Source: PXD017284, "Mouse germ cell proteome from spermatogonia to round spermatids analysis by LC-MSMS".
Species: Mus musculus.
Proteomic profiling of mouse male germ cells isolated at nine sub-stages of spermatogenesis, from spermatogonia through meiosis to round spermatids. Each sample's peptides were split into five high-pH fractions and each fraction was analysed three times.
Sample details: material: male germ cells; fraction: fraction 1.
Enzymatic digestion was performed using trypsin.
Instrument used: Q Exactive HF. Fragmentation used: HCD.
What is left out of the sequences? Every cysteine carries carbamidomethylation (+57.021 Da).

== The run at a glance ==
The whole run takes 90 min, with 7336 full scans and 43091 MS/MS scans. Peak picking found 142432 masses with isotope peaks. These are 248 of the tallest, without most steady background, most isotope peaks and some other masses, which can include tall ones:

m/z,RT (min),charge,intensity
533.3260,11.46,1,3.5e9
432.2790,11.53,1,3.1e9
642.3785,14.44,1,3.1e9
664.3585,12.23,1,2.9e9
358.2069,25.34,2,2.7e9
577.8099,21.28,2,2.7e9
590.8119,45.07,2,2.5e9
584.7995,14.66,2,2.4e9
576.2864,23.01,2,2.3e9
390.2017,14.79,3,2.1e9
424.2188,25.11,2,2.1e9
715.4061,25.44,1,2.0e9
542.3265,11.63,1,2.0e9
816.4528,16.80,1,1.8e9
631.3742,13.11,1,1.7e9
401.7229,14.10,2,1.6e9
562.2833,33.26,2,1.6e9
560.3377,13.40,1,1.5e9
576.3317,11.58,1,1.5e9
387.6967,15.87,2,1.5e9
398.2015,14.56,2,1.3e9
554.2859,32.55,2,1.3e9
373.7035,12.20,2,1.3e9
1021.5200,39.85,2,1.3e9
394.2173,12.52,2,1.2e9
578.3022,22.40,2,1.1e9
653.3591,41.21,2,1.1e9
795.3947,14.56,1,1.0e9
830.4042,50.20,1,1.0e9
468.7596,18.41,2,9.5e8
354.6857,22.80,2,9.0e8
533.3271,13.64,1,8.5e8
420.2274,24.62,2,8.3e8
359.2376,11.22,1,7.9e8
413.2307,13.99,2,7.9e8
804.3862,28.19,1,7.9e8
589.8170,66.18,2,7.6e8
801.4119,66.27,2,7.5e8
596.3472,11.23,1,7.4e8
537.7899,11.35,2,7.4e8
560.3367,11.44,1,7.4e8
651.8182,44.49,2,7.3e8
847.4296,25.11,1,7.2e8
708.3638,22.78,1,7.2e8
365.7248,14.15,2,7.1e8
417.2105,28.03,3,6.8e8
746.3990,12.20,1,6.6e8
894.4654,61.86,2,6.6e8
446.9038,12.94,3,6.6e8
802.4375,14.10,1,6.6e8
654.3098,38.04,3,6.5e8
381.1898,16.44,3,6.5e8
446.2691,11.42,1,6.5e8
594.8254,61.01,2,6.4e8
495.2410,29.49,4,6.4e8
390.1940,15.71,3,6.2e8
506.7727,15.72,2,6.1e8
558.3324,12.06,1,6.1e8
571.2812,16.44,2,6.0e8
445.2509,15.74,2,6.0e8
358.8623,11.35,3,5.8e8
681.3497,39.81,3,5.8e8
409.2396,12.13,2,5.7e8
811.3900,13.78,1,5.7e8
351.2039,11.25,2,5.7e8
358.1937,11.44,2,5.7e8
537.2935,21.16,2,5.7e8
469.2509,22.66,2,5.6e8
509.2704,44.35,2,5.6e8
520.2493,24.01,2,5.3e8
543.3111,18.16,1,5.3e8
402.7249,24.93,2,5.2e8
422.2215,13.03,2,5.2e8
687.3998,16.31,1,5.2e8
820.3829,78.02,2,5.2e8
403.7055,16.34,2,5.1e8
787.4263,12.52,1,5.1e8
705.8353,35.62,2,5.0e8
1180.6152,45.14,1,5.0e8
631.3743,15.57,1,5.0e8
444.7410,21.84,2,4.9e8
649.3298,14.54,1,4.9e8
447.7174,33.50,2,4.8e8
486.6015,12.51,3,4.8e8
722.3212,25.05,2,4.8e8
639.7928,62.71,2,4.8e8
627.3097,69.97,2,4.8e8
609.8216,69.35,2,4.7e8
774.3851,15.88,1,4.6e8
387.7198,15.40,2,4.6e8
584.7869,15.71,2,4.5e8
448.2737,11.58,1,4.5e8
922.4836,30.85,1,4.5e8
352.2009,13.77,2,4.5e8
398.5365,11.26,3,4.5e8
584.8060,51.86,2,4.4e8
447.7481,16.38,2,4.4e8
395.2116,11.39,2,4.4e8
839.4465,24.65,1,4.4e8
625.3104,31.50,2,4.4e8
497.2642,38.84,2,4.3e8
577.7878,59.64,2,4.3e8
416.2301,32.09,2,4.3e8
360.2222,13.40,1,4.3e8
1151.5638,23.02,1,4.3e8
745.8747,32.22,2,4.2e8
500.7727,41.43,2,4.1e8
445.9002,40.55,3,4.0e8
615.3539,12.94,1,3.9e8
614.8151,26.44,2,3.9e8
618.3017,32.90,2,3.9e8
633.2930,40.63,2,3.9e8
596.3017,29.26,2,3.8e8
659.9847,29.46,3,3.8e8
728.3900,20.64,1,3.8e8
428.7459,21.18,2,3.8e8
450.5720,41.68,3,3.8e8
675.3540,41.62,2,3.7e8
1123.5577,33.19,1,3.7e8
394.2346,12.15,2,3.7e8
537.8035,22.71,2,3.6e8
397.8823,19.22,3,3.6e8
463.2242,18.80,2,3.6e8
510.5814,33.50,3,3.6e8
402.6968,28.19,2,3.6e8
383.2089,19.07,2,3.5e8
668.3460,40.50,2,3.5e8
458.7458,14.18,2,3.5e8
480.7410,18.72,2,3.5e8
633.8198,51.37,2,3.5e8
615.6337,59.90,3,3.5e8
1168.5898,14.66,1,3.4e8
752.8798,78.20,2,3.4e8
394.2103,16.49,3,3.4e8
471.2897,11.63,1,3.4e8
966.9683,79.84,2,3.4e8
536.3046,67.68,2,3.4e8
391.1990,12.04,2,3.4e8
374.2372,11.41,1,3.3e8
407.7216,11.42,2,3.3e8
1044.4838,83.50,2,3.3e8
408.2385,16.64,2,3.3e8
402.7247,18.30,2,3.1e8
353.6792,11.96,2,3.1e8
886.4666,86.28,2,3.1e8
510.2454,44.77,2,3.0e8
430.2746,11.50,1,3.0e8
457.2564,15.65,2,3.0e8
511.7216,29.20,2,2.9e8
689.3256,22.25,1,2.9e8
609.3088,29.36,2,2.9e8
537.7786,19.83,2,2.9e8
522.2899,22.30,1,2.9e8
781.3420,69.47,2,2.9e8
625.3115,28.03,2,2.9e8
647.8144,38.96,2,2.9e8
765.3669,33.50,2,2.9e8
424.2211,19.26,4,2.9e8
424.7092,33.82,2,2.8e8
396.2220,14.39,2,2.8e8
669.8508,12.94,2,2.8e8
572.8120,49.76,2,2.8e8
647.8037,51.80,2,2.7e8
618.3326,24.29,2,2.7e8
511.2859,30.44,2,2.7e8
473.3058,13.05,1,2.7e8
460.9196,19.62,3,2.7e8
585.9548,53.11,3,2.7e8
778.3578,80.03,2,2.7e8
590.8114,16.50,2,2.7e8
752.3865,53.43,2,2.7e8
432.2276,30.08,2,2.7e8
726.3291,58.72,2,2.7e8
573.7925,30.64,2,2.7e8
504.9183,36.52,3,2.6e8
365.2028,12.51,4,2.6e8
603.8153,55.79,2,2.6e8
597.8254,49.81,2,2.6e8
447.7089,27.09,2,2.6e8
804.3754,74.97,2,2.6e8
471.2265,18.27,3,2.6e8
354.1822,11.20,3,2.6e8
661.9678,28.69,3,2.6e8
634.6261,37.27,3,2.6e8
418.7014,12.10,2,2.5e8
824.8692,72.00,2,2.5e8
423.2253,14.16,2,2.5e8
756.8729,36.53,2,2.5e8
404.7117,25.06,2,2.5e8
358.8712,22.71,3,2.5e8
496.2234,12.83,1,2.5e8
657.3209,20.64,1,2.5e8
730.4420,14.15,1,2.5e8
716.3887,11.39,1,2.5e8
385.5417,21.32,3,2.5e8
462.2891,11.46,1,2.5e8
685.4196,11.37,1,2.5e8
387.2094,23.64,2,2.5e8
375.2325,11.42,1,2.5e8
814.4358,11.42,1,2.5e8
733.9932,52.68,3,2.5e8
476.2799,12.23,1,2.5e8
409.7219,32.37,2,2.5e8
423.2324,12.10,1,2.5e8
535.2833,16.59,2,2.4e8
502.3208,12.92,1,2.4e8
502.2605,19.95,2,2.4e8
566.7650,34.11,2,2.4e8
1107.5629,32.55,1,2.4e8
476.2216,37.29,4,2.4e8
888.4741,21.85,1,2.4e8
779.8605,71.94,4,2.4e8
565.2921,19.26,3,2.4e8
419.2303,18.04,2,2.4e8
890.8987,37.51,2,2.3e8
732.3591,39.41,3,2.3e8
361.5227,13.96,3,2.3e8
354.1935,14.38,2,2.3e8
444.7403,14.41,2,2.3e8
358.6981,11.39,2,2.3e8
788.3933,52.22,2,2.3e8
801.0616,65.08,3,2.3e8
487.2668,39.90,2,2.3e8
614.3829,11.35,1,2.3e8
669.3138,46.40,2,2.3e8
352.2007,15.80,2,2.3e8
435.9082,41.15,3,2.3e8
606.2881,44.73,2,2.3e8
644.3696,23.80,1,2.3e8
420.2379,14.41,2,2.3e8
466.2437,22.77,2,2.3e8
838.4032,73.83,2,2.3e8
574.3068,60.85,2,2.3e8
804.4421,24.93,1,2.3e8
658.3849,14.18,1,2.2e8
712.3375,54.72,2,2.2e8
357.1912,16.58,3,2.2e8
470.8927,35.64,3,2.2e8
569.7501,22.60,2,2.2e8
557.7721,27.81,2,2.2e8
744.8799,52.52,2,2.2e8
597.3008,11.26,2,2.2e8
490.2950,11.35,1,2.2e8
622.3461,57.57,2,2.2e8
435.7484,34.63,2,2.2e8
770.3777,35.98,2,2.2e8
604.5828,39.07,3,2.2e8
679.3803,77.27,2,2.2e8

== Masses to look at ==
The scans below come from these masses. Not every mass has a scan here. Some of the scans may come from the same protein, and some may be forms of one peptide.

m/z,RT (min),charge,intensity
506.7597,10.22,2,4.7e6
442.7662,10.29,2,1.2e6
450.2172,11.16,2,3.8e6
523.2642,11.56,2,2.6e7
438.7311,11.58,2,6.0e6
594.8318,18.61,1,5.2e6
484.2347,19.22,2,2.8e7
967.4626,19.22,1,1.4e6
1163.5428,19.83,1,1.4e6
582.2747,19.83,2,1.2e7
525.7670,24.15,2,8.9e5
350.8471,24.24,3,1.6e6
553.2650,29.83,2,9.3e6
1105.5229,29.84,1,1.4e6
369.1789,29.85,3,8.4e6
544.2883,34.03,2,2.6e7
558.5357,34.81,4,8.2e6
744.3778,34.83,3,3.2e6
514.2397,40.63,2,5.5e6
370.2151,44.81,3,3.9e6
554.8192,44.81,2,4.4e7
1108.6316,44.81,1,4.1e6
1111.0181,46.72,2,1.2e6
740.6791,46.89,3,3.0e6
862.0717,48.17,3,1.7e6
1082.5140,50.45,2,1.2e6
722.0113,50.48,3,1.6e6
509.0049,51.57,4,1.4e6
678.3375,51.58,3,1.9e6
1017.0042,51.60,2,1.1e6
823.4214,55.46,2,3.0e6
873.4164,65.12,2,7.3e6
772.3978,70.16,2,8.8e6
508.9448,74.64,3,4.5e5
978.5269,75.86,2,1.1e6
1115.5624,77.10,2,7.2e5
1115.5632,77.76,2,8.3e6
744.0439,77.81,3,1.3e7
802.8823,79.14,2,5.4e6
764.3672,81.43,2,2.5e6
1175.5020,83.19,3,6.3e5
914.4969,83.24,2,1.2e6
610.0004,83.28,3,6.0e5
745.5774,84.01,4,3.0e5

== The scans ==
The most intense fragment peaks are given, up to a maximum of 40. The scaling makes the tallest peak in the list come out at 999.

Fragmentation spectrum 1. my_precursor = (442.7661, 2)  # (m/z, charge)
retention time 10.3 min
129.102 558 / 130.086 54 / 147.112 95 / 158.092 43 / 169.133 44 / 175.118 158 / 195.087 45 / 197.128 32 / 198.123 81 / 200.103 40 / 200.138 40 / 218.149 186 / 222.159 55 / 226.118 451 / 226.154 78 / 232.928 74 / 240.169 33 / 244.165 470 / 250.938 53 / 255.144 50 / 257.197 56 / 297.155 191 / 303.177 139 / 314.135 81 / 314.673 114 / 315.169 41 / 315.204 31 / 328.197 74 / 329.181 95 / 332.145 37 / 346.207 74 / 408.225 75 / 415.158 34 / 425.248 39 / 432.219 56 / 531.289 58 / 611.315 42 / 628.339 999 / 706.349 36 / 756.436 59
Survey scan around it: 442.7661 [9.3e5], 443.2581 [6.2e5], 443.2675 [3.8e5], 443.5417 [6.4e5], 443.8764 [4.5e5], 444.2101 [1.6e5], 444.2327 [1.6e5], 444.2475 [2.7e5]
Candidate: KKPVEQR
Probability: 99%
Alternative assignments: none
Fragment ions: {"y5": 628.339, "y1": 175.118, "y2": 303.177, "y5^2": 314.673, "y6": 756.436, "y4": 531.289, "b2": 257.197, "y3": 432.219, "y1-NH3": 158.092, "y5-NH3": 611.315, "b2-NH3": 240.169}

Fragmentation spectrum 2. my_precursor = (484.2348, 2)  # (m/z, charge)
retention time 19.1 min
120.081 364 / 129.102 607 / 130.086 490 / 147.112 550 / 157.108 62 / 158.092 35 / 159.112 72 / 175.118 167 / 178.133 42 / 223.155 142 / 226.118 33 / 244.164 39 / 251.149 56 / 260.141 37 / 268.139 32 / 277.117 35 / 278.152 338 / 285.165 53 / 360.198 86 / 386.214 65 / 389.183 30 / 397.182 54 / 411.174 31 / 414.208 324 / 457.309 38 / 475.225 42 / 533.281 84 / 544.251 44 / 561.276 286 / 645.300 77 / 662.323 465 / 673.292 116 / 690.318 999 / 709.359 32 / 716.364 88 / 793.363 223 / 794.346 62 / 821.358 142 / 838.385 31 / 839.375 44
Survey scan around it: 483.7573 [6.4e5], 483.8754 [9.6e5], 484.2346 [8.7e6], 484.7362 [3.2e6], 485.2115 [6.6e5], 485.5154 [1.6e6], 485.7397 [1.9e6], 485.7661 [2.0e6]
Candidate: RQEFEMK
Probability: 99%
Alternative assignments: none
Fragment ions: {"b5": 690.318, "y1-H2O": 129.102, "y1": 147.112, "y1-NH3": 130.086, "a5": 662.323, "imm F": 120.081, "y2": 278.152, "b3": 414.208, "b4": 561.276, "a6": 793.363, "b6": 821.358, "b5-NH3": 673.292, "a4": 533.281, "a3": 386.214, "b3-NH3": 397.182, "b2": 285.165, "b4-NH3": 544.251, "parent-H2O^2": 475.225, "y2-H2O": 260.141, "internal EF": 277.117, "b2-NH3": 268.139, "y3-H2O": 389.183}

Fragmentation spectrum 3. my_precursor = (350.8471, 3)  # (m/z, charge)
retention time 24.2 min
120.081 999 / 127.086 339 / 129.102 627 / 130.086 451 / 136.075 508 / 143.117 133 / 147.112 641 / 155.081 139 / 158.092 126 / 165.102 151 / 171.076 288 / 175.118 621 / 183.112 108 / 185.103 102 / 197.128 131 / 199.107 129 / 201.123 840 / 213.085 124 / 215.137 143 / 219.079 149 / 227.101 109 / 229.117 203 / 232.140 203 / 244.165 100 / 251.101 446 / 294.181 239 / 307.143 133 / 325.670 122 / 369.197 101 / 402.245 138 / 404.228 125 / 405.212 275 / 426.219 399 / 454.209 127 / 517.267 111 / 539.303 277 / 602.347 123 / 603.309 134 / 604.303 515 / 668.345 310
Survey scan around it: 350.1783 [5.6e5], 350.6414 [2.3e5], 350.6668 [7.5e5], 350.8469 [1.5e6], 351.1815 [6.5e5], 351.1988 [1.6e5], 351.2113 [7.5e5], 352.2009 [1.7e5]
Candidate: GPDIELGHGR
Probability: 99%
Alternative assignments: none
Fragment ions: {"y1": 175.118, "y4": 426.219, "a2": 127.086, "y6": 668.345, "y5": 539.303, "y2": 232.140, "b2": 155.081, "y1-NH3": 158.092, "y6-H2O^2": 325.670, "y3^2": 185.103, "y3": 369.197}

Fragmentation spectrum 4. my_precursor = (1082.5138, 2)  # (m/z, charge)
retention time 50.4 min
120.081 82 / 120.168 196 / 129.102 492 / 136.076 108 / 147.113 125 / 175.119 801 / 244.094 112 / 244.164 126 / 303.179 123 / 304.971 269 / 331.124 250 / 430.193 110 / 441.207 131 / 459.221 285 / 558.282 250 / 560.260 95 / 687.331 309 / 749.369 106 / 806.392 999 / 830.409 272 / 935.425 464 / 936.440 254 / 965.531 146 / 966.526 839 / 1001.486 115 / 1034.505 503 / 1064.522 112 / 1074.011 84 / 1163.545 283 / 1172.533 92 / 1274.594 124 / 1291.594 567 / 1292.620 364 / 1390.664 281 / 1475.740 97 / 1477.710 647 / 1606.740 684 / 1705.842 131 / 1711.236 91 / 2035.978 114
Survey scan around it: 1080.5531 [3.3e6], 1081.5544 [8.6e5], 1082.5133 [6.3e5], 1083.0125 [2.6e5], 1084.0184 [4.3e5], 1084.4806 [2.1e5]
Candidate: KSQDVESVQEVEGPYWQR
Probability: 99%
Alternative assignments: none
Fragment ions: {"y6": 806.392, "y1": 175.119, "y13": 1606.740, "y12": 1477.710, "y10": 1291.594, "y8": 1034.505, "y7": 935.425, "b6": 687.331, "b4": 459.221, "y9": 1163.545, "y11": 1390.664, "internal SQD": 331.124, "b5": 558.282, "b4-H2O": 441.207, "y14": 1705.842, "y10-NH3": 1274.594, "y2": 303.179, "b9": 1001.486, "internal QD": 244.094, "internal SQDV": 430.193, "imm Y": 136.076, "y5": 749.369, "parent-NH3^2": 1074.011}

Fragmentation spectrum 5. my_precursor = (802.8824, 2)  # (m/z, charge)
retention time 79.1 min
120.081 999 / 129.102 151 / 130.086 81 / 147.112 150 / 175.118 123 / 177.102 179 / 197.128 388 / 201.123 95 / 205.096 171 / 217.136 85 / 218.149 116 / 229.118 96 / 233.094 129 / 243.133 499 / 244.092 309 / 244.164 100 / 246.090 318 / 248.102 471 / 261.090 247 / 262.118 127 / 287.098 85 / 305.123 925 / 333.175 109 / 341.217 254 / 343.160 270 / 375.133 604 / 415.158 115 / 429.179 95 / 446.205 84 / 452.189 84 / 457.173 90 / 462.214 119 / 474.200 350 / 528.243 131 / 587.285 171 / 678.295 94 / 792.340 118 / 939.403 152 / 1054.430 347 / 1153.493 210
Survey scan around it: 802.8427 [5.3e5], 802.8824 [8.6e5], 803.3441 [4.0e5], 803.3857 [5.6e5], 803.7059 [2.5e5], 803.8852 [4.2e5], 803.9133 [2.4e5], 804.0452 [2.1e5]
Candidate: MNEVIVGNDQLMEI
Probability: 90%
Alternative assignments: none
Fragment ions: {"b3": 375.133, "y2-H2O": 243.133, "b4": 474.200, "b2": 246.090, "internal NEV": 343.160, "b5": 587.285, "internal GNDQ": 415.158, "b4-NH3": 457.173, "internal GND": 287.098, "a4": 446.205}

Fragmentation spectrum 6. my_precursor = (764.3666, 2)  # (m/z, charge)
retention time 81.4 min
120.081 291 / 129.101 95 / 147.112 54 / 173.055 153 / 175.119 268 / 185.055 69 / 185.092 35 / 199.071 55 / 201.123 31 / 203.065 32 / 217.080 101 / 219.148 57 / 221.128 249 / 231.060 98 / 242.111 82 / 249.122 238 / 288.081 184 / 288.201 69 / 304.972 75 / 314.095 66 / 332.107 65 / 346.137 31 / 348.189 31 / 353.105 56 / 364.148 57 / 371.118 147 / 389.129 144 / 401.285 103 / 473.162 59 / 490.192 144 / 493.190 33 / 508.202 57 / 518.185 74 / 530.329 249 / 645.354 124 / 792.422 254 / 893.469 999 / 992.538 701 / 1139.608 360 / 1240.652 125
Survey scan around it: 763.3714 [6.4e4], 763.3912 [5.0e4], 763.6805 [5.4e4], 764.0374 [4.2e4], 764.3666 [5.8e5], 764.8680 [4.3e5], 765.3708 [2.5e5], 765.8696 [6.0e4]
Candidate: GN(deam)DTFVTFDEILR
Probability: 98%
Alternative assignments: none
Fragment ions: {"y7": 893.469, "y8": 992.538, "y9": 1139.608, "imm F": 120.081, "y1": 175.119, "y6": 792.422, "internal TF-CO": 221.128, "y4": 530.329, "internal TF": 249.122, "b3": 288.081, "b2": 173.055, "b4-H2O": 371.118, "b4": 389.129, "y10": 1240.652, "y5": 645.354, "y3": 401.285, "internal DT": 217.080, "internal N(deam)D": 231.060, "b5-H2O": 518.185, "y2": 288.201, "internal N(deam)DT-H2O": 314.095, "internal N(deam)DT": 332.107, "internal DTF": 364.148, "internal DT-H2O": 199.071, "internal TFDE": 493.190, "internal N(deam)D-CO": 203.065, "internal VT": 201.123, "internal DTF-H2O": 346.137, "internal TFV": 348.189}

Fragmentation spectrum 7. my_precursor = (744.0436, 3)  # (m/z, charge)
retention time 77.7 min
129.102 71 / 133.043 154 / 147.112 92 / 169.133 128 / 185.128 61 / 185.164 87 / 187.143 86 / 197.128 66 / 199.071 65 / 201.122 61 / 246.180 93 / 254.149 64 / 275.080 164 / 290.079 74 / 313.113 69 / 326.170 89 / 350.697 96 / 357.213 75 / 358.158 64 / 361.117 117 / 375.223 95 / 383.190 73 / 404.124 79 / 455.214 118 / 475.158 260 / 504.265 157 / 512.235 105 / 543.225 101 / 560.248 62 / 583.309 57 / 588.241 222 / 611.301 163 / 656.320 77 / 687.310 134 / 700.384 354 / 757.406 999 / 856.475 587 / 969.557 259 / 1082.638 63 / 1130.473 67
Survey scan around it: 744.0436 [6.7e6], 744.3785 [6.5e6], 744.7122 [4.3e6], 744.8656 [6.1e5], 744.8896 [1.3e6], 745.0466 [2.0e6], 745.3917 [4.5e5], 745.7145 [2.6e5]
Candidate: GGCEAIVDTGTSLLVGPVEEVK
Probability: 99%
Alternative assignments: none
Fragment ions: {"y7": 757.406, "y8": 856.475, "y6": 700.384, "b5": 475.158, "y9": 969.557, "b6": 588.241, "b3": 275.080, "y4": 504.265, "imm C(cam)": 133.043, "b7": 687.310, "internal PV-CO": 169.133, "internal PVEE": 455.214, "internal CEA": 361.117, "y6^2": 350.697, "y3": 375.223, "y2": 246.180, "y1": 147.112, "internal PVE": 326.170, "b4": 404.124, "y3-H2O": 357.213, "internal CE": 290.079, "internal GPVE": 383.190, "y1-H2O": 129.102, "b12-H2O": 1130.473, "internal PV": 197.128, "internal VEE": 358.158, "internal VGP": 254.149, "y10": 1082.638, "a6": 560.248, "internal AI": 185.128, "internal SL": 201.122}

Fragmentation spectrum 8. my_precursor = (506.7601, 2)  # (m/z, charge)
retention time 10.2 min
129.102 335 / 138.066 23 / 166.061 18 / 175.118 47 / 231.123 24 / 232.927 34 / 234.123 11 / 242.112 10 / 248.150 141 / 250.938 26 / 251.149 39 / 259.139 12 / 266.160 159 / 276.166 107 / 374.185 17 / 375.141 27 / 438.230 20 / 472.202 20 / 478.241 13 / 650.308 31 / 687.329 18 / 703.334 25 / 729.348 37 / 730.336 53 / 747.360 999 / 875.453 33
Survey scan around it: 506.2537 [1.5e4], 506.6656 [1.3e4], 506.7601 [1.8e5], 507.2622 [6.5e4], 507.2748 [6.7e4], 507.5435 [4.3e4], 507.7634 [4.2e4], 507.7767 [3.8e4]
Candidate: HKPGSTETR
Probability: 99%
Alternative assignments: none
Fragment ions: {"y7": 747.360, "b2": 266.160, "b2-H2O": 248.150, "y2": 276.166, "y7-NH3": 730.336, "y1": 175.118, "y7-H2O": 729.348, "y8": 875.453, "y6": 650.308, "y8^2": 438.230, "internal PGSTE": 472.202, "y7^2": 374.185, "y2-NH3": 259.139, "internal PGS": 242.112}

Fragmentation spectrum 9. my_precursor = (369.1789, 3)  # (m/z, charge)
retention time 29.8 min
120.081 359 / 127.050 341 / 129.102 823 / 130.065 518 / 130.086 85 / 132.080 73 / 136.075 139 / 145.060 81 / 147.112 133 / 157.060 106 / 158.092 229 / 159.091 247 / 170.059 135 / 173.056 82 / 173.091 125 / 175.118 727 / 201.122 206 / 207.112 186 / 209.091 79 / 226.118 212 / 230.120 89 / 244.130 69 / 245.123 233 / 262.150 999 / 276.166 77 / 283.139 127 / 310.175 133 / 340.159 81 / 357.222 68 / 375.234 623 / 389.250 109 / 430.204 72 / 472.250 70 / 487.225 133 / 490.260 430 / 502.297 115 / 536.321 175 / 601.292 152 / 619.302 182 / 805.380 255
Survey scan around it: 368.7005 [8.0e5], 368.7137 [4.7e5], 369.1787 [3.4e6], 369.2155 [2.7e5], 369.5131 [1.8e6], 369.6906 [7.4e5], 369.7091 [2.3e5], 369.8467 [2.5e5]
Candidate: GDKWEDLSR
Probability: 99%
Alternative assignments: none
Fragment ions: {"y2": 262.150, "y1": 175.118, "y3": 375.234, "y4": 490.260, "y6": 805.380, "imm W": 159.091, "y2-NH3": 245.123, "y1-NH3": 158.092, "internal LS": 201.122, "y5": 619.302, "y5-H2O": 601.292, "b4": 487.225, "b3-H2O": 283.139, "b2": 173.056, "a2": 145.060, "internal DKW": 430.204, "y4-H2O": 472.250, "internal DK": 244.130, "y3-H2O": 357.222}

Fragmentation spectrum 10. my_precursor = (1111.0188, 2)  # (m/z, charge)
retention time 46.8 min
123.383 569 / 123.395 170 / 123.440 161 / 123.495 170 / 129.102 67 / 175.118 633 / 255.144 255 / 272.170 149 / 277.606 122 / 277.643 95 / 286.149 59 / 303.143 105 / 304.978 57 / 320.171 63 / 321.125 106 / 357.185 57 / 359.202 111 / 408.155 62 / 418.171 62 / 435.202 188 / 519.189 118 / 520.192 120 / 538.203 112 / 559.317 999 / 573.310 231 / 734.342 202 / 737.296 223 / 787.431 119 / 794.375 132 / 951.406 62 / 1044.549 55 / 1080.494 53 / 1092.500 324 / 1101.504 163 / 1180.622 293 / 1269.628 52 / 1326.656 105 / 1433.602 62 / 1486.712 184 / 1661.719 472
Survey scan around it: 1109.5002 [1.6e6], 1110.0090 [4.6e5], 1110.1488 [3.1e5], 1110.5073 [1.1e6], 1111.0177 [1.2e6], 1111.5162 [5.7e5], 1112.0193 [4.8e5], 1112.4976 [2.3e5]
Candidate: YRDVAECGPQQELDLSSPR at M+1
Probability: 99%
Alternative assignments: none
Fragment ions: {"y5": 559.317, "y1": 175.118, "b14": 1661.719, "y2-NH3": 255.144, "b6": 734.342, "b3": 435.202, "y13": 1486.712, "parent-H2O^2": 1101.504, "y2": 272.170, "y7": 787.431, "y3": 359.202, "b2-NH3": 303.143, "y12": 1326.656, "b2": 320.171, "b12": 1433.602, "b3-NH3": 418.171, "b8": 951.406, "y11": 1269.628}

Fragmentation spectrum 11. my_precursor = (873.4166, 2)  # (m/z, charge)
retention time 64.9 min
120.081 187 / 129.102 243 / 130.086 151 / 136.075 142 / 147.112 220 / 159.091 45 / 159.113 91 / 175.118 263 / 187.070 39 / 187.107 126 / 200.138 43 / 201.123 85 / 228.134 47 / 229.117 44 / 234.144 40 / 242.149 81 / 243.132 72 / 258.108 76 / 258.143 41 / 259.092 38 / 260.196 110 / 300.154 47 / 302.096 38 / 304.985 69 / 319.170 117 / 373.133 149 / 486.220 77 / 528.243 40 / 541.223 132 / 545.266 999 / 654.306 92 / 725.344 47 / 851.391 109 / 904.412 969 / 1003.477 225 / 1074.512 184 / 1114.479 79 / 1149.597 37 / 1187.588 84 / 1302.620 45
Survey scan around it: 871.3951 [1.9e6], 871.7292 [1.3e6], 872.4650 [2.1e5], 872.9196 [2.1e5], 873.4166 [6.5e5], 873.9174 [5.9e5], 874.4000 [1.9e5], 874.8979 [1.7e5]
Candidate: SVAGEDLAVPFDPEGSR
Probability: 99%
Alternative assignments: none
Fragment ions: {"y5": 545.266, "y8": 904.412, "y1": 175.118, "y9": 1003.477, "imm F": 120.081, "y10": 1074.512, "internal AGED": 373.133, "b6-H2O": 541.223, "b2": 187.107, "y3": 319.170, "b7-H2O": 654.306, "a2": 159.113, "internal DL-CO": 201.123, "y11": 1187.588, "internal AGE": 258.108, "b8-H2O": 725.344, "internal DLA": 300.154, "internal VAG": 228.134, "y12": 1302.620, "internal DL": 229.117, "b3": 258.143, "y5-NH3": 528.243, "internal GE": 187.070, "internal GED": 302.096}

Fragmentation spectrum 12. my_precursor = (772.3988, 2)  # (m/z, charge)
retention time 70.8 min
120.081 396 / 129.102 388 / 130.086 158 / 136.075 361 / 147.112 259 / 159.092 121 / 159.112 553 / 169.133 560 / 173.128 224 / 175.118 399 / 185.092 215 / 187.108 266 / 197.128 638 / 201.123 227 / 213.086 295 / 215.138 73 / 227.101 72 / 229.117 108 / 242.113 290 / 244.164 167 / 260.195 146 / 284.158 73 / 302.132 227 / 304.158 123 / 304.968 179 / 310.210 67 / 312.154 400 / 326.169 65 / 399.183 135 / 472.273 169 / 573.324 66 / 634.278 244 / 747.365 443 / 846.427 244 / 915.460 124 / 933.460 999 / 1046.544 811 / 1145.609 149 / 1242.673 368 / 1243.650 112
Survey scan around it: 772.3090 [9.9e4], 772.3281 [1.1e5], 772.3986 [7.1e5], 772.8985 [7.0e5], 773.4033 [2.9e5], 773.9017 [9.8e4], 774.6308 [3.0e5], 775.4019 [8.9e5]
Candidate: SVDPVLSVLNSEER
Probability: 99%
Alternative assignments: none
Fragment ions: {"y8": 933.460, "y9": 1046.544, "internal PV": 197.128, "internal PV-CO": 169.133, "a2": 159.112, "y6": 747.365, "internal VDP": 312.154, "y1": 175.118, "y11": 1242.673, "internal DP": 213.086, "b2": 187.108, "y5": 634.278, "y7": 846.427, "b3": 302.132, "internal LS": 201.123, "internal LS-CO": 173.128, "internal DP-CO": 185.092, "y10": 1145.609, "b4": 399.183, "y8-H2O": 915.460, "y2": 304.158, "internal PVL": 310.210}

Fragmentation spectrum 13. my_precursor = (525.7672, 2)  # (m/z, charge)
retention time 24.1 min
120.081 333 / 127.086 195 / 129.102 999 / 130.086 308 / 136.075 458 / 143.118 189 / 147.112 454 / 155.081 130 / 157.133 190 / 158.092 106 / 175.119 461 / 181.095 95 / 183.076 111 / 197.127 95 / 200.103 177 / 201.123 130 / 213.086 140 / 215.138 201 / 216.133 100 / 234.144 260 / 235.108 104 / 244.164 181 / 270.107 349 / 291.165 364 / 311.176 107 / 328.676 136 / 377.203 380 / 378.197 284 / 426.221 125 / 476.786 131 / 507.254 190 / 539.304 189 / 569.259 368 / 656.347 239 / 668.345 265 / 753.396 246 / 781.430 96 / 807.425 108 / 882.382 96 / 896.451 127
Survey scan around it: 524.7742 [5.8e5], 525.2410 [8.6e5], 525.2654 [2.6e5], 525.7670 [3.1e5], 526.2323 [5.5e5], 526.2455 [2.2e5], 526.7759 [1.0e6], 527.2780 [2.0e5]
Same neutral mass as scan 3, at another charge and at about the same time. The peaks in common include scan 3's b2, y1, y4, y5 and y6.
Candidate: GPDIELGHGR
Probability: 99%
Alternative assignments: none
Fragment ions: {"y1": 175.119, "b3": 270.107, "y6": 668.345, "a2": 127.086, "y5": 539.304, "b2": 155.081, "y8": 896.451, "y4": 426.221, "y1-NH3": 158.092, "y7": 781.430}

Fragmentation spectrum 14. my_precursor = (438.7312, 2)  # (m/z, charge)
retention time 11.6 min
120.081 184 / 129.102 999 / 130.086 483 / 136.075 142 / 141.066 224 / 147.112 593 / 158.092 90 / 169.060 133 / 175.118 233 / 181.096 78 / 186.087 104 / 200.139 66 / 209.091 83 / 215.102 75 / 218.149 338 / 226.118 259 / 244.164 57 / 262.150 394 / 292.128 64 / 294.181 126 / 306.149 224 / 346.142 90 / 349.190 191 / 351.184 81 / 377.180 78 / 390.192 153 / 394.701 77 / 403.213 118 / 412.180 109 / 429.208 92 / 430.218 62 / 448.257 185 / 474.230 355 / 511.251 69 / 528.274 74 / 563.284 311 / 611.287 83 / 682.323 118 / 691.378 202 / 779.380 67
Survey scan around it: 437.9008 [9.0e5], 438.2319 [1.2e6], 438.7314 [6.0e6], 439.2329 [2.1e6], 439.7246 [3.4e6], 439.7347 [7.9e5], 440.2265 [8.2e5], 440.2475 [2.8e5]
Candidate: ANKDVMAK
Probability: 99%
Alternative assignments: none
Fragment ions: {"y1-H2O": 129.102, "y1": 147.112, "y1-NH3": 130.086, "y2": 218.149, "y5": 563.284, "y6": 691.378, "y3": 349.190, "y4": 448.257, "b2-NH3": 169.060, "y7^2": 403.213, "b4-NH3": 412.180, "b2": 186.087, "b4": 429.208, "a2": 158.092, "internal DVM": 346.142, "y7-NH3^2": 394.701, "internal DV": 215.102, "b5": 528.274, "b5-NH3": 511.251, "y2-H2O": 200.139, "parent-NH3^2": 430.218}

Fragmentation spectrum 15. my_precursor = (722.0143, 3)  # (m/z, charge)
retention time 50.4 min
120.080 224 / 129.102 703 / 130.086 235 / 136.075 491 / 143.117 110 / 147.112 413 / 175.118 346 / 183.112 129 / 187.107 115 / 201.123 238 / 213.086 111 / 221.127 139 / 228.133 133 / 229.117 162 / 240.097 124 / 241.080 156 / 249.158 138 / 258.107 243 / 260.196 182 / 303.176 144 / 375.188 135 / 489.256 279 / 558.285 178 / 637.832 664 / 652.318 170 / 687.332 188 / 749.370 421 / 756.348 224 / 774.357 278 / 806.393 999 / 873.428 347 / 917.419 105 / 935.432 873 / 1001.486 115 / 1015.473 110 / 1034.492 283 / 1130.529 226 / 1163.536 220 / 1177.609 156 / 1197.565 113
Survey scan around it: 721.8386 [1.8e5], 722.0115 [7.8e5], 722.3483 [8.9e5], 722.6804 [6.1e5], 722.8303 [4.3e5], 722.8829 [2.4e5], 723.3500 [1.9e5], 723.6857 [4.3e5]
The same neutral mass as scan 4, in a different charge state and at about the same time. The peaks in common include that scan's b9, y1, y2, y5, y6, y7, y8 and y9.
Candidate: KSQDVESVQEVEGPYWQR
Probability: 99%
Alternative assignments: none
Fragment ions: {"y6": 806.393, "y7": 935.432, "imm Y": 136.075, "y5": 749.370, "b8": 873.428, "y1": 175.118, "y8": 1034.492, "y3": 489.256, "b7": 774.357, "internal QE": 258.107, "internal VE-CO": 201.123, "b10": 1130.529, "b7-H2O": 756.348, "y9": 1163.536, "b6": 687.332, "b5": 558.285, "y4": 652.318, "internal VE": 229.117, "y2": 303.176, "y5^2": 375.188, "internal VQ": 228.133, "internal QE-H2O": 240.097, "b9": 1001.486, "internal SV": 187.107, "y7-H2O": 917.419}

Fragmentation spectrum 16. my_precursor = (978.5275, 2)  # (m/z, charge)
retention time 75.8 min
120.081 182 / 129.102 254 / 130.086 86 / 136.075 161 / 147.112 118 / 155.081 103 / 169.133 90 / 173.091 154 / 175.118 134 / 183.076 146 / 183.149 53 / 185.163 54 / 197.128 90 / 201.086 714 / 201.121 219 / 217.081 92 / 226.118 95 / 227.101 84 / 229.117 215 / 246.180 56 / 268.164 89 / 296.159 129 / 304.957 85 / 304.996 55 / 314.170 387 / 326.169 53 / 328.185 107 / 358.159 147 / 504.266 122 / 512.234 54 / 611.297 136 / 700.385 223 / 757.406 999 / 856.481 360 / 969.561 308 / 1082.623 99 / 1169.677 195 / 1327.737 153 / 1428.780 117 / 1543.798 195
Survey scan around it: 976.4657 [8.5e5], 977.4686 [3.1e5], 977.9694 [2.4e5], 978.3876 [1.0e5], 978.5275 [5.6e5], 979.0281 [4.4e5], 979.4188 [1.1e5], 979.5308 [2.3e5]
Against scan 7, this peptide measures about 274.07 Da lighter. The peaks in common include scan 7's y1, y2, y4, y6, y7, y8 and y9. Moved by the same mass: scan 7's b5 to 201.086 (b2 here), b6 to 314.170 (b3 here).
Candidate: EAIVDTGTSLLVGPVEEVK
Probability: 99%
Alternative assignments: none
Fragment ions: {"y7": 757.406, "b2": 201.086, "b3": 314.170, "y8": 856.481, "y9": 969.561, "y1-H2O": 129.102, "y6": 700.385, "internal SL": 201.121, "internal VE": 229.117, "y11": 1169.677, "y15": 1543.798, "a2": 173.091, "y13": 1327.737, "internal VEE": 358.159, "b2-H2O": 183.076, "b6-H2O": 611.297, "b3-H2O": 296.159, "y4": 504.266, "y1": 147.112, "y14": 1428.780, "internal IVD": 328.185, "internal GP": 155.081, "internal DT": 217.081, "internal PV": 197.128, "internal PV-CO": 169.133, "y1-NH3": 130.086, "y2": 246.180, "internal PVE": 326.169}

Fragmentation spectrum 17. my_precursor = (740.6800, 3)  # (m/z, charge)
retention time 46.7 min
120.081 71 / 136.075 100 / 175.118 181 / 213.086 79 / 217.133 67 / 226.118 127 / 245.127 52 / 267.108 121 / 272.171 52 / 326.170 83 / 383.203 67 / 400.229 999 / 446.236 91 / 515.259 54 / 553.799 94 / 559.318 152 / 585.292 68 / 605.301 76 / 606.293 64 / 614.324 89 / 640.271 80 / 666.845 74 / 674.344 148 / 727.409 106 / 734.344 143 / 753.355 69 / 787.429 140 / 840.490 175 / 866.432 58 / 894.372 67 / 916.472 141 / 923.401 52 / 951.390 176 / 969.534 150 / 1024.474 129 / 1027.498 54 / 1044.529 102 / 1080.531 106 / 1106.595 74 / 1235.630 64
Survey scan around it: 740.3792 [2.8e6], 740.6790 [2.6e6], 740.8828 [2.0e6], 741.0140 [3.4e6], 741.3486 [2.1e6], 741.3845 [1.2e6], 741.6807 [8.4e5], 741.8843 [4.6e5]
Candidate: YRDVAECGPQQELDLSSPR
Probability: 99%
Alternative assignments: none
Fragment ions: {"y1": 175.118, "b8": 951.390, "y5": 559.318, "y6": 674.344, "b6": 734.344, "y8": 916.472, "y7": 787.429, "y9": 1044.529, "imm Y": 136.075, "y4": 446.236, "b5": 605.301, "b7": 894.372, "y9-NH3": 1027.498, "y2": 272.171, "a8": 923.401}
Likely co-fragmented peptide: FPEHELIVDPQR/2 at m/z 740.38, with b2 245.127, y3 400.229, y4 515.259, y5 614.324, b5 640.271, y6 727.409, b6 753.355, y7 840.490, y8 969.534, b9 1080.531, y9 1106.595, y10 1235.630

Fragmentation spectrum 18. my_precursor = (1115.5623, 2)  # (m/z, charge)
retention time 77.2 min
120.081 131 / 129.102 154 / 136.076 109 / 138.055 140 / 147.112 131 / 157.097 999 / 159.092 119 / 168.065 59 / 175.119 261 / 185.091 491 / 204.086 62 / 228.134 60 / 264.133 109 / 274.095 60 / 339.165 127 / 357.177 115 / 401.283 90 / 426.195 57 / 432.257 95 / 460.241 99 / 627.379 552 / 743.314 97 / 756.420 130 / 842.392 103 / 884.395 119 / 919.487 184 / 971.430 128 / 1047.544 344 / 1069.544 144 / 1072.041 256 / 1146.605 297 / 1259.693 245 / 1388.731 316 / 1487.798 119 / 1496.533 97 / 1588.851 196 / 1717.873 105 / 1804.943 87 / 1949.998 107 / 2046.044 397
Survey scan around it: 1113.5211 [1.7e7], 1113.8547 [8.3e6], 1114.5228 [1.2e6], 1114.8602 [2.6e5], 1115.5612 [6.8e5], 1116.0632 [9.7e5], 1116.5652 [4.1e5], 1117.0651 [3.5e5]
Candidate: SPPGSSETVELVQYEPELLR
Probability: 99%
Alternative assignments: none
Fragment ions: {"a2": 157.097, "y5": 627.379, "b2": 185.091, "y18": 2046.044, "y8": 1047.544, "y11": 1388.731, "y9": 1146.605, "y1": 175.119, "y19^2": 1072.041, "y10": 1259.693, "y13": 1588.851, "y7": 919.487, "y6": 756.420, "b10": 971.430, "b4": 339.165, "y12": 1487.798, "b3-H2O": 264.133, "imm Y": 136.076, "y14": 1717.873, "b9": 842.392, "b8": 743.314, "y3": 401.283, "y15": 1804.943, "internal VQ": 228.134, "b5": 426.195}

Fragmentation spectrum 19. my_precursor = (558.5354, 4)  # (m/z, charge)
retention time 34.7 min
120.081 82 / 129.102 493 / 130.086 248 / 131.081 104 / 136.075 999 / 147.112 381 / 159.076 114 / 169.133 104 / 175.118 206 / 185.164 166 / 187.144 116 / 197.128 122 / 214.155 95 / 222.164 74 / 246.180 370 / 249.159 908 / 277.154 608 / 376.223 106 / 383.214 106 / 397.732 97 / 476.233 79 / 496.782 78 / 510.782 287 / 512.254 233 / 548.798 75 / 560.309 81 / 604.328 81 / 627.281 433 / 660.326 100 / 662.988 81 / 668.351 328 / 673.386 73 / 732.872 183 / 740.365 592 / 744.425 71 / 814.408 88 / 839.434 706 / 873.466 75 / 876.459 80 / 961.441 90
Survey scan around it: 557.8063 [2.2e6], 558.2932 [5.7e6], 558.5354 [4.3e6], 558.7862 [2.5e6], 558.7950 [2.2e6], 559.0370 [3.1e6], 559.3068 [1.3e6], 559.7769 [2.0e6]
Candidate: RSPSRPLPEVTDEYKN(deam)DVK
Probability: 95%
Alternative assignments: none
Fragment ions: {"imm Y": 136.075, "y1-H2O": 129.102, "y1": 147.112, "y2": 246.180, "b12^2": 668.351, "b9^2": 510.782, "y1-NH3": 130.086, "b13^2": 732.872, "b7^2": 397.732, "b14^2": 814.408, "b10^2": 560.309, "y5": 604.328, "y4": 476.233}

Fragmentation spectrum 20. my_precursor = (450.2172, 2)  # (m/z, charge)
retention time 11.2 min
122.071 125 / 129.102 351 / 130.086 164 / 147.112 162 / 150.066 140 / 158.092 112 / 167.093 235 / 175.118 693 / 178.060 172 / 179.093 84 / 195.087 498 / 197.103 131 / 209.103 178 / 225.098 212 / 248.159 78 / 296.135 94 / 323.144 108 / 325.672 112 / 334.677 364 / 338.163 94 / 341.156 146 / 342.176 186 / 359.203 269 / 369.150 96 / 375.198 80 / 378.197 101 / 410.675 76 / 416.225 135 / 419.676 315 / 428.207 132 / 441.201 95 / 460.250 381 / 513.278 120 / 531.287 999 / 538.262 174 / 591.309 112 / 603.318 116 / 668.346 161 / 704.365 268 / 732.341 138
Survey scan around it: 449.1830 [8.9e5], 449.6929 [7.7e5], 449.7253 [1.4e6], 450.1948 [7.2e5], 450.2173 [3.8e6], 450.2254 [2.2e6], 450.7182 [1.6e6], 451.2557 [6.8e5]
Candidate: GSSHATPSR
Probability: 99%
Alternative assignments: none
Fragment ions: {"y5": 531.287, "y1": 175.118, "y4": 460.250, "y6^2": 334.677, "y3": 359.203, "internal SH": 225.098, "y3-NH3": 342.176, "internal HA": 209.103, "y6": 668.346, "a4": 341.156, "internal SH-CO": 197.103, "y5-H2O": 513.278, "y6-H2O^2": 325.672, "y1-NH3": 158.092, "b4": 369.150, "internal SHA": 296.135}

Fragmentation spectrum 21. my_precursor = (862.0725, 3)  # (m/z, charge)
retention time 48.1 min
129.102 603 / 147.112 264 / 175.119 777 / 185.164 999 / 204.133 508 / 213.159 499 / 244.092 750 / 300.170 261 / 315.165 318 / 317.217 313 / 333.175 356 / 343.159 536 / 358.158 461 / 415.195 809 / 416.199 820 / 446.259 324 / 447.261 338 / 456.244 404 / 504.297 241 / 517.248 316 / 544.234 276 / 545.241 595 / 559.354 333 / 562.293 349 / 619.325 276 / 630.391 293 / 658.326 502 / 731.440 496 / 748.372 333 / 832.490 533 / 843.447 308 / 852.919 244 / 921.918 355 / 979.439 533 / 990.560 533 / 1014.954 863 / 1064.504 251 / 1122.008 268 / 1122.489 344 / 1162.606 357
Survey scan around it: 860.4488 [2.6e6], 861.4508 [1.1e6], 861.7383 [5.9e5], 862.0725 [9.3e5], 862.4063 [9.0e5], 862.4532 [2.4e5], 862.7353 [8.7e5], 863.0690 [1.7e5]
Candidate: no reliable match

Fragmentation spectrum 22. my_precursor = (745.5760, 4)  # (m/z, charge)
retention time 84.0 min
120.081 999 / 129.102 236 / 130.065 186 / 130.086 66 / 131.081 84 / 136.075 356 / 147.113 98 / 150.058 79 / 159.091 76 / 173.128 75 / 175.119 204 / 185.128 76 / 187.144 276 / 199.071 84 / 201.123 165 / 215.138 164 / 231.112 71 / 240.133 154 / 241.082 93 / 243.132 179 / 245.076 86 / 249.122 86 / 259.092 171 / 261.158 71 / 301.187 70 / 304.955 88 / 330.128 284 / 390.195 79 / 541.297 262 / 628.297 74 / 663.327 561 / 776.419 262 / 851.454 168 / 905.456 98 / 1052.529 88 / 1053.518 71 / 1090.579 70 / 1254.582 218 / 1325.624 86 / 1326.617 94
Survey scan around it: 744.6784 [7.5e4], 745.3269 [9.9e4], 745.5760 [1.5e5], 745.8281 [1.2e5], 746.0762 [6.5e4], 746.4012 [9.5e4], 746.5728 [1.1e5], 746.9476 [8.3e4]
Candidate: ASGDGESLDEDSEFTLASDFEIGHFFR at M+1
Probability: 90%
Alternative assignments: none
Fragment ions: {"imm F": 120.081, "y6": 776.419, "y10": 1254.582, "y1": 175.119, "y7": 905.456, "y11+i": 1326.617, "y8": 1052.529, "y11": 1325.624, "a2": 131.081}

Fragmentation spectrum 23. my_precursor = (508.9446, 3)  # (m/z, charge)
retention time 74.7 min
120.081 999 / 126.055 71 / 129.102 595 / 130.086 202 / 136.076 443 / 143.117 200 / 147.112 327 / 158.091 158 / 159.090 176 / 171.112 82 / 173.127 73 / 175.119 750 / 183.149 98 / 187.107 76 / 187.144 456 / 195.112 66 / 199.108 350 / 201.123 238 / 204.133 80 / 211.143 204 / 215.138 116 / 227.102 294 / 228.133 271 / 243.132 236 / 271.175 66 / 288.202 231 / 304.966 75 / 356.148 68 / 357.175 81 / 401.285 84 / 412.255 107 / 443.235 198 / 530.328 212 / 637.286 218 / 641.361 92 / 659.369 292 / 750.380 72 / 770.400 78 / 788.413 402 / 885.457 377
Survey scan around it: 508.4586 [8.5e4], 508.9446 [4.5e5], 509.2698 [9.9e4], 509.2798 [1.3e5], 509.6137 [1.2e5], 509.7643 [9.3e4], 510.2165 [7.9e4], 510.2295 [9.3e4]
Candidate: LENLGIPEEELLR
Probability: 99%
Alternative assignments: none
Fragment ions: {"y1": 175.119, "y6": 788.413, "y7": 885.457, "y5": 659.369, "b2": 243.132, "y2": 288.202, "y4": 530.328, "y7^2": 443.235, "y1-NH3": 158.091, "a2": 215.138, "y5-H2O": 641.361, "y3": 401.285, "b3": 357.175, "y6-H2O": 770.400, "y2-NH3": 271.175}

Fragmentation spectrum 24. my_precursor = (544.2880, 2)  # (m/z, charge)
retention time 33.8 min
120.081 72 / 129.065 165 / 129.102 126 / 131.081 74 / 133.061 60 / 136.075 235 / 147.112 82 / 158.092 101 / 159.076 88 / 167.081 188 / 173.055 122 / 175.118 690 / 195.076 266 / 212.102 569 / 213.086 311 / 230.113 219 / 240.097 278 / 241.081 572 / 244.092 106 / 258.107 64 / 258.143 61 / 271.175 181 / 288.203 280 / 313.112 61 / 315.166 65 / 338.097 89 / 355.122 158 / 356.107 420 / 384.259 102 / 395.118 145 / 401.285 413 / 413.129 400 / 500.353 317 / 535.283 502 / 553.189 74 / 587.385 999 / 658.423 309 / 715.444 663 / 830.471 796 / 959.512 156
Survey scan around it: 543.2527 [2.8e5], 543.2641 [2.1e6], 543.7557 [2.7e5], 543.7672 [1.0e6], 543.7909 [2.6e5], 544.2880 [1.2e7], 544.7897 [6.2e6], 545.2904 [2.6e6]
Candidate: QEKIEGDLR
Probability: 70%
Alternative assignments: none
Fragment ions: {"y7": 830.471, "y1": 175.118, "b2-NH3": 241.081, "parent-H2O^2": 535.283, "y2": 288.203, "b2-H2O": 240.097, "a2": 230.113, "y2-NH3": 271.175, "y8": 959.512, "y1-NH3": 158.092, "b2": 258.107}

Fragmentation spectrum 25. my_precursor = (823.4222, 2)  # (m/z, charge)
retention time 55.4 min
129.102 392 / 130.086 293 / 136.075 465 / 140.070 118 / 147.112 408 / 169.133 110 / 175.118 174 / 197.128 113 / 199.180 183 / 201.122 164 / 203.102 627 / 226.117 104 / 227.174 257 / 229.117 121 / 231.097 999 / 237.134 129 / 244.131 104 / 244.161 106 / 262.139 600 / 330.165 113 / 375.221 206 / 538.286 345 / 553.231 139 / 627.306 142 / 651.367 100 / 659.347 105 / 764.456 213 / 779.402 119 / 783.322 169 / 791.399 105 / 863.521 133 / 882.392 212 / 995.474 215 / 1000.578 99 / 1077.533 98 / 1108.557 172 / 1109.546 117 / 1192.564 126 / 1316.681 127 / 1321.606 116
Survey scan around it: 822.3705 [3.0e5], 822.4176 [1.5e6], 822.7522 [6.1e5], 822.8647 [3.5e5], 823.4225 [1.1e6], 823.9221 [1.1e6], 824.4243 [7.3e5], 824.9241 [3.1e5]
Candidate: TEVSN(deam)NHVLIYLDK
Probability: 55%
Alternative assignments: TEVSNN(deam)HVLIYLDK (40%)
Fragment ions (best match): {"b2": 231.097, "a2": 203.102, "y2": 262.139, "imm Y": 136.075, "y1": 147.112, "y1-H2O": 129.102, "y4": 538.286, "y1-NH3": 130.086, "internal LI": 227.174, "b9": 995.474, "y6": 764.456, "b8": 882.392, "y3": 375.221, "internal LI-CO": 199.180, "b10": 1108.557, "b7": 783.322, "internal EV-CO": 201.122, "b11-H2O^2": 627.306, "y7": 863.521, "internal HV": 237.134, "y11": 1316.681, "internal EV": 229.117, "b3": 330.165, "y2-H2O": 244.131, "y5": 651.367, "y8": 1000.578}

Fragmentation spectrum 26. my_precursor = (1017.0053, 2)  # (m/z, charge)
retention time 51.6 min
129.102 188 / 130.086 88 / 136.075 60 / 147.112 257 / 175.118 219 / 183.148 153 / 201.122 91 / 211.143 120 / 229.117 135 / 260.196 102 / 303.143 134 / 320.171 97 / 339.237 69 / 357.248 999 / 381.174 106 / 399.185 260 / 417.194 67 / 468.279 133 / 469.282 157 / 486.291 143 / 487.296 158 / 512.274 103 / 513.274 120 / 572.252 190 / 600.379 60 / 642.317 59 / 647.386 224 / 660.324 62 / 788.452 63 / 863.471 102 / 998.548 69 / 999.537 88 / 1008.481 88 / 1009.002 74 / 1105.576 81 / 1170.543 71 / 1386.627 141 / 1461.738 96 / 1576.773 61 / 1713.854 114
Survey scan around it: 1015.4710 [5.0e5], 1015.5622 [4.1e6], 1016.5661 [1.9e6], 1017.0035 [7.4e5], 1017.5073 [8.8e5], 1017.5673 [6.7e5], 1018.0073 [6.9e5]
Candidate: YRHDENILESEPIVYR
Probability: 90%
Alternative assignments: none
Fragment ions: {"y5": 647.386, "y1": 175.118, "b4": 572.252, "b11": 1386.627, "b2-NH3": 303.143, "y14": 1713.854, "y7": 863.471, "b2": 320.171, "y12": 1461.738, "parent-NH3^2": 1008.481, "y9": 1105.576, "b9": 1170.543, "y13": 1576.773, "imm Y": 136.075}

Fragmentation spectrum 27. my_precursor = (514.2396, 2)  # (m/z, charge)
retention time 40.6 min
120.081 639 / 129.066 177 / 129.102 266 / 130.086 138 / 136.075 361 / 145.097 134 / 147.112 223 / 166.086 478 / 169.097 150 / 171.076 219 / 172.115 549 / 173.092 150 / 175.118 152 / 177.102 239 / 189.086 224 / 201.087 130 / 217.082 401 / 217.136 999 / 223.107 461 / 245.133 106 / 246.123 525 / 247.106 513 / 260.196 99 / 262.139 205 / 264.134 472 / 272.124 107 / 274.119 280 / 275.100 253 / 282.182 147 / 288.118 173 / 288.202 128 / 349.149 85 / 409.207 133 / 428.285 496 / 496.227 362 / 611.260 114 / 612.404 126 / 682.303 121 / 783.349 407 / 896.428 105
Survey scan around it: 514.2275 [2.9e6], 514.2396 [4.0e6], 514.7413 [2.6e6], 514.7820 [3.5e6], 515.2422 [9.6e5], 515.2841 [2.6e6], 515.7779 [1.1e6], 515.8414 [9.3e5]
Candidate: MLTADSFDK
Probability: 99%
Alternative assignments: none
Fragment ions: {"a2": 217.136, "imm F": 120.081, "y7": 783.349, "y1-H2O": 129.102, "y1": 147.112, "y2": 262.139, "internal TAD": 288.118, "y1-NH3": 130.086, "y3": 409.207, "y6": 682.303, "y5": 611.260, "b2": 245.133, "y8": 896.428}

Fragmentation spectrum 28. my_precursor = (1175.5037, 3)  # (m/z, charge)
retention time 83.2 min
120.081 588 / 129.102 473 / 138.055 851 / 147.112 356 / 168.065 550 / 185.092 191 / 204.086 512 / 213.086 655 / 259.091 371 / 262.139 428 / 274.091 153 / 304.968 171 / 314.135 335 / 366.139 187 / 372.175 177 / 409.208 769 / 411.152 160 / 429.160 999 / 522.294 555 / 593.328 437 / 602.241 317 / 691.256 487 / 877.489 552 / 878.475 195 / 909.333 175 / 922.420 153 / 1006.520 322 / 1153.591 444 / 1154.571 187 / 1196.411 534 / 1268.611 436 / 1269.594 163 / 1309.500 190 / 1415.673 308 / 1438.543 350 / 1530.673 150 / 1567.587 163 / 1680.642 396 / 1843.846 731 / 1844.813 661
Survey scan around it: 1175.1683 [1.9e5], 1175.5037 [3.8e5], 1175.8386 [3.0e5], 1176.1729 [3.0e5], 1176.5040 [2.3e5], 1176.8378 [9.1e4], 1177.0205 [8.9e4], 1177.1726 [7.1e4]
Candidate: NKDDECFGDDIEELPDTDFDFEGNLALFDK at M+1
Probability: 99%
Alternative assignments: none
Fragment ions: {"internal PDTD": 429.160, "y3": 409.208, "y16": 1843.846, "internal PD": 213.086, "imm F": 120.081, "y4": 522.294, "y8": 877.489, "b10": 1196.411, "internal PDTDFD": 691.256, "y1-H2O": 129.102, "y10": 1153.591, "y5": 593.328, "y11": 1268.611, "y2": 262.139, "b14": 1680.642, "internal EE": 259.091, "y1": 147.112, "b12": 1438.543, "internal PDT": 314.135, "y9": 1006.520, "b5": 602.241, "y12": 1415.673, "internal PD-CO": 185.092, "b11": 1309.500, "internal IEE": 372.175, "b7": 909.333, "b13": 1567.587, "y16^2": 922.420}

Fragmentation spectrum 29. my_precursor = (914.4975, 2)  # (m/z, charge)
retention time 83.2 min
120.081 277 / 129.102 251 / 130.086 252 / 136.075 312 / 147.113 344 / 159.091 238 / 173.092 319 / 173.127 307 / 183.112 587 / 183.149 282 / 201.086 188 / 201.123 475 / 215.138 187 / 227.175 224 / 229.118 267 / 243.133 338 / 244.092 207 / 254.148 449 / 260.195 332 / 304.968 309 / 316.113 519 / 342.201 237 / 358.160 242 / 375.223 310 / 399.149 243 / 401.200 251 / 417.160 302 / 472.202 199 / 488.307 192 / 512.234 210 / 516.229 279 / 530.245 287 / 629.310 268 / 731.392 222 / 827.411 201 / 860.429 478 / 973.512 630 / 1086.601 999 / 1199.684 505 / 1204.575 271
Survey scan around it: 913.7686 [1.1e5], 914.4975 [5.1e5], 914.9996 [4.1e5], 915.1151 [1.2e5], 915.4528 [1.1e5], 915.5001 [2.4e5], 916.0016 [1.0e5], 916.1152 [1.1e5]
Candidate: VTAEDLILIENELDIK
Probability: 99%
Alternative assignments: none
Fragment ions: {"y9": 1086.601, "y8": 973.512, "b2-H2O": 183.112, "internal AED": 316.113, "y10": 1199.684, "y7": 860.429, "b2": 201.123, "b3-H2O": 254.148, "y1": 147.113, "internal IE": 243.133, "y2": 260.195, "internal TA": 173.092, "y3": 375.223, "a2": 173.127, "internal TAED": 417.160, "b5": 516.229, "b6": 629.310, "internal DL": 229.118, "y1-NH3": 130.086, "b4": 401.200, "y1-H2O": 129.102, "internal EDL": 358.160, "internal DLI": 342.201, "internal LI": 227.175, "y6": 731.392, "internal EN": 244.092, "internal NELD": 472.202, "y4": 488.307, "internal AE": 201.086, "internal IE-CO": 215.138}

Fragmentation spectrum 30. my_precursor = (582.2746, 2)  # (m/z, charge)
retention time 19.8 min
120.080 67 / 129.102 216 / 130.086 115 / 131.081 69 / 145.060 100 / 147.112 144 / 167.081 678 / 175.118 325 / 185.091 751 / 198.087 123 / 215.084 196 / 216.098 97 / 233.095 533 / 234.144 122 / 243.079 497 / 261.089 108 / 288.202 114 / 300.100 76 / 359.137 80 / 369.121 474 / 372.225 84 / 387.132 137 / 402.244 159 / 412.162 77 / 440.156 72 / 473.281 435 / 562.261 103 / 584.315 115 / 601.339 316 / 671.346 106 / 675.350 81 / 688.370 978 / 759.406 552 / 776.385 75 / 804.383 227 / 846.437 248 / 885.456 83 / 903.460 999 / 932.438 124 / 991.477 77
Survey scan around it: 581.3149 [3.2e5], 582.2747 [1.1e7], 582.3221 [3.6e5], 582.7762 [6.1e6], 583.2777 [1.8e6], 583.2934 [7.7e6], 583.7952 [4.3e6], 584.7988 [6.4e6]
Candidate: EMGSASQANIR
Probability: 99%
Alternative assignments: none
Fragment ions: {"y9": 903.460, "y6": 688.370, "y7": 759.406, "a2": 233.095, "b2-H2O": 243.079, "y4": 473.281, "y1": 175.118, "y5": 601.339, "y8": 846.437, "y3": 402.244, "b4-H2O": 387.132, "internal SQ-H2O": 198.087, "y5-NH3": 584.315, "y2": 288.202, "b2": 261.089, "y6-NH3": 671.346, "internal GS": 145.060, "internal SQ": 216.098, "y9-H2O": 885.456, "b3-H2O": 300.100}

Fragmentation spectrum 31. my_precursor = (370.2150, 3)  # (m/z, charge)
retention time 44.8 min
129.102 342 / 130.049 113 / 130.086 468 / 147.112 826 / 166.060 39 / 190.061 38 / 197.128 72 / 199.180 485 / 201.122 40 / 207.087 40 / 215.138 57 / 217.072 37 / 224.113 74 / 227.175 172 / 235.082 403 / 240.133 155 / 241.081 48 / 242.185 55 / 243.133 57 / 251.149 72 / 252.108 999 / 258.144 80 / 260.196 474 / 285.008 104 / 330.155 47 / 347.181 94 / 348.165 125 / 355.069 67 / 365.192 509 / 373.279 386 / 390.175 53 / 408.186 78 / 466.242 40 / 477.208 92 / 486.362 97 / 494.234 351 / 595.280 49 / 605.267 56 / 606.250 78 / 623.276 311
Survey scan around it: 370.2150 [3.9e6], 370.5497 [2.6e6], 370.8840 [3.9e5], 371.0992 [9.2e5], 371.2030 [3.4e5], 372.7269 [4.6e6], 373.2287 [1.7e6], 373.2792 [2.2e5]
Candidate: NHLEEILIK
Probability: 99%
Alternative assignments: none
Fragment ions: {"b2": 252.108, "y1": 147.112, "b3": 365.192, "internal IL-CO": 199.180, "y2": 260.196, "y1-NH3": 130.086, "b2-NH3": 235.082, "y3": 373.279, "b4": 494.234, "y1-H2O": 129.102, "b5": 623.276, "internal IL": 227.175, "b3-NH3": 348.165, "y4": 486.362, "b3-H2O": 347.181, "b4-NH3": 477.208, "b5-NH3": 606.250, "a2": 224.113, "internal HL": 251.149, "internal LE-CO": 215.138, "internal LE": 243.133, "b5-H2O": 605.267, "y2-H2O": 242.185, "a5": 595.280, "a4": 466.242}

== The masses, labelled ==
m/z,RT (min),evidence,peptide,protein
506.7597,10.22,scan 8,HKPGSTETR,Ssb
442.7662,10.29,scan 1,KKPVEQR,Eif2b3
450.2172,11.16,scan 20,GSSHATPSR,Predicted gene 8334 (A0ABA7IXC4)
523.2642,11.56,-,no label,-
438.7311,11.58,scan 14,ANKDVMAK,Hdgfl2
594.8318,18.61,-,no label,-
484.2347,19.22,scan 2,RQEFEMK,"A2M of Bos taurus, a contaminant"
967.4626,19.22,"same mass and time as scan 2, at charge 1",RQEFEMK,"A2M of Bos taurus, a contaminant"
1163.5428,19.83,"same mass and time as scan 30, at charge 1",EMGSASQANIR,Heatr1
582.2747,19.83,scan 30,EMGSASQANIR,Heatr1
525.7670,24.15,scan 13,GPDIELGHGR,Predicted gene 8334 (A0ABA7IXC4)
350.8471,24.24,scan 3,GPDIELGHGR,Predicted gene 8334 (A0ABA7IXC4)
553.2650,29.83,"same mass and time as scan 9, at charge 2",GDKWEDLSR,Eif2b3
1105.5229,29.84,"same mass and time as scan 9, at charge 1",GDKWEDLSR,Eif2b3
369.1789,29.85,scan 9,GDKWEDLSR,Eif2b3
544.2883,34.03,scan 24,QEKIEGDLR (uncertain),"Ttn, if the peptide is right"
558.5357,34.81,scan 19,RSPSRPLPEVTDEYKN(deam)DVK,Ssb
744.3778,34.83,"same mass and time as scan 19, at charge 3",RSPSRPLPEVTDEYKN(deam)DVK,Ssb
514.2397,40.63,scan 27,MLTADSFDK,Trmt5
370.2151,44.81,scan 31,NHLEEILIK,Heatr1
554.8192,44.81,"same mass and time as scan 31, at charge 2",NHLEEILIK,Heatr1
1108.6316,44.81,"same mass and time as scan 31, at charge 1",NHLEEILIK,Heatr1
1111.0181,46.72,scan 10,YRDVAECGPQQELDLSSPR at M+1,Mcmbp
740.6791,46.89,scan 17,YRDVAECGPQQELDLSSPR,Mcmbp
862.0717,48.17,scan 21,no label,-
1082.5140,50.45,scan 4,KSQDVESVQEVEGPYWQR,Heatr1
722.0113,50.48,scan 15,KSQDVESVQEVEGPYWQR,Heatr1
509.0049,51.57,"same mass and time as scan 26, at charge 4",YRHDENILESEPIVYR,Edc3
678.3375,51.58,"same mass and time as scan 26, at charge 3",YRHDENILESEPIVYR,Edc3
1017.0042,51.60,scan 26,YRHDENILESEPIVYR,Edc3
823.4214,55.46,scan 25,TEVSN(deam)NHVLIYLDK (site uncertain),"A2M of Bos taurus, a contaminant"
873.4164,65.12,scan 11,SVAGEDLAVPFDPEGSR,Predicted gene 8334 (A0ABA7IXC4)
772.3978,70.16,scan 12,SVDPVLSVLNSEER,Mcmbp
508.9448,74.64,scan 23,LENLGIPEEELLR,Dr1
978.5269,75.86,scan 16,EAIVDTGTSLLVGPVEEVK,Ctsd
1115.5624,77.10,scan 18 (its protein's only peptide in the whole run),SPPGSSETVELVQYEPELLR,Bcorl1 (rests on one peptide)
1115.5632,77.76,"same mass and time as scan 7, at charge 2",GGCEAIVDTGTSLLVGPVEEVK,Ctsd
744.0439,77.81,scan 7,GGCEAIVDTGTSLLVGPVEEVK,Ctsd
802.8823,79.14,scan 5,MNEVIVGNDQLMEI,Eif2b3
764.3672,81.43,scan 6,GN(deam)DTFVTFDEILR,Mre11
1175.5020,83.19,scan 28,NKDDECFGDDIEELPDTDFDFEGNLALFDK at M+1,Edc3
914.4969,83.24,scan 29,VTAEDLILIENELDIK,Mrpl21
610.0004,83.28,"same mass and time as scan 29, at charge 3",VTAEDLILIENELDIK,Mrpl21
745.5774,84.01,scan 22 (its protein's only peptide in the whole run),ASGDGESLDEDSEFTLASDFEIGHFFR at M+1,Nap1l4 (rests on one peptide)

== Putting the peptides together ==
- Scans 1, 5 and 9: 3 peptides of Translation initiation factor eIF2B subunit gamma (Eif2b3, B1AUN2). These scans cover residues 149-155, 287-295 and 439-452 of its 452 residues.
- Scans 2 and 25: 2 peptides of Alpha-2-macroglobulin (A2M, Q7SIH1, Bos taurus), a common contaminant. These scans cover residues 313-319 and 1444-1457 of its 1510 residues.
- Scans 3, 11, 13 and 20: 3 peptides of Predicted gene 8334 (Gm8334, A0ABA7IXC4). These scans cover residues 10-36 and 330-338 of its 427 residues.
- Scans 4, 15, 30 and 31: 3 peptides of HEAT repeat-containing protein 1 (Heatr1, G3X9B1). These scans cover residues 377-385, 1189-1206 and 1794-1804 of its 2143 residues.
- Scans 7 and 16: 2 peptides of Cathepsin D (Ctsd, P18242). These scans cover residues 286-307 of its 410 residues.
- Scans 8 and 19: 2 peptides of Lupus La protein homolog (Ssb, P32067). These scans cover residues 91-109 and 215-223 of its 415 residues.
- Scans 10, 12 and 17: 2 peptides of Mini-chromosome maintenance complex-binding protein (Mcmbp, Q8R3C0). These scans cover residues 102-120 and 263-276 of its 642 residues.
- Scans 26 and 28: 2 peptides of Enhancer of mRNA-decapping protein 3 (Edc3, Q8K2D3). These scans cover residues 186-215 and 244-259 of its 508 residues.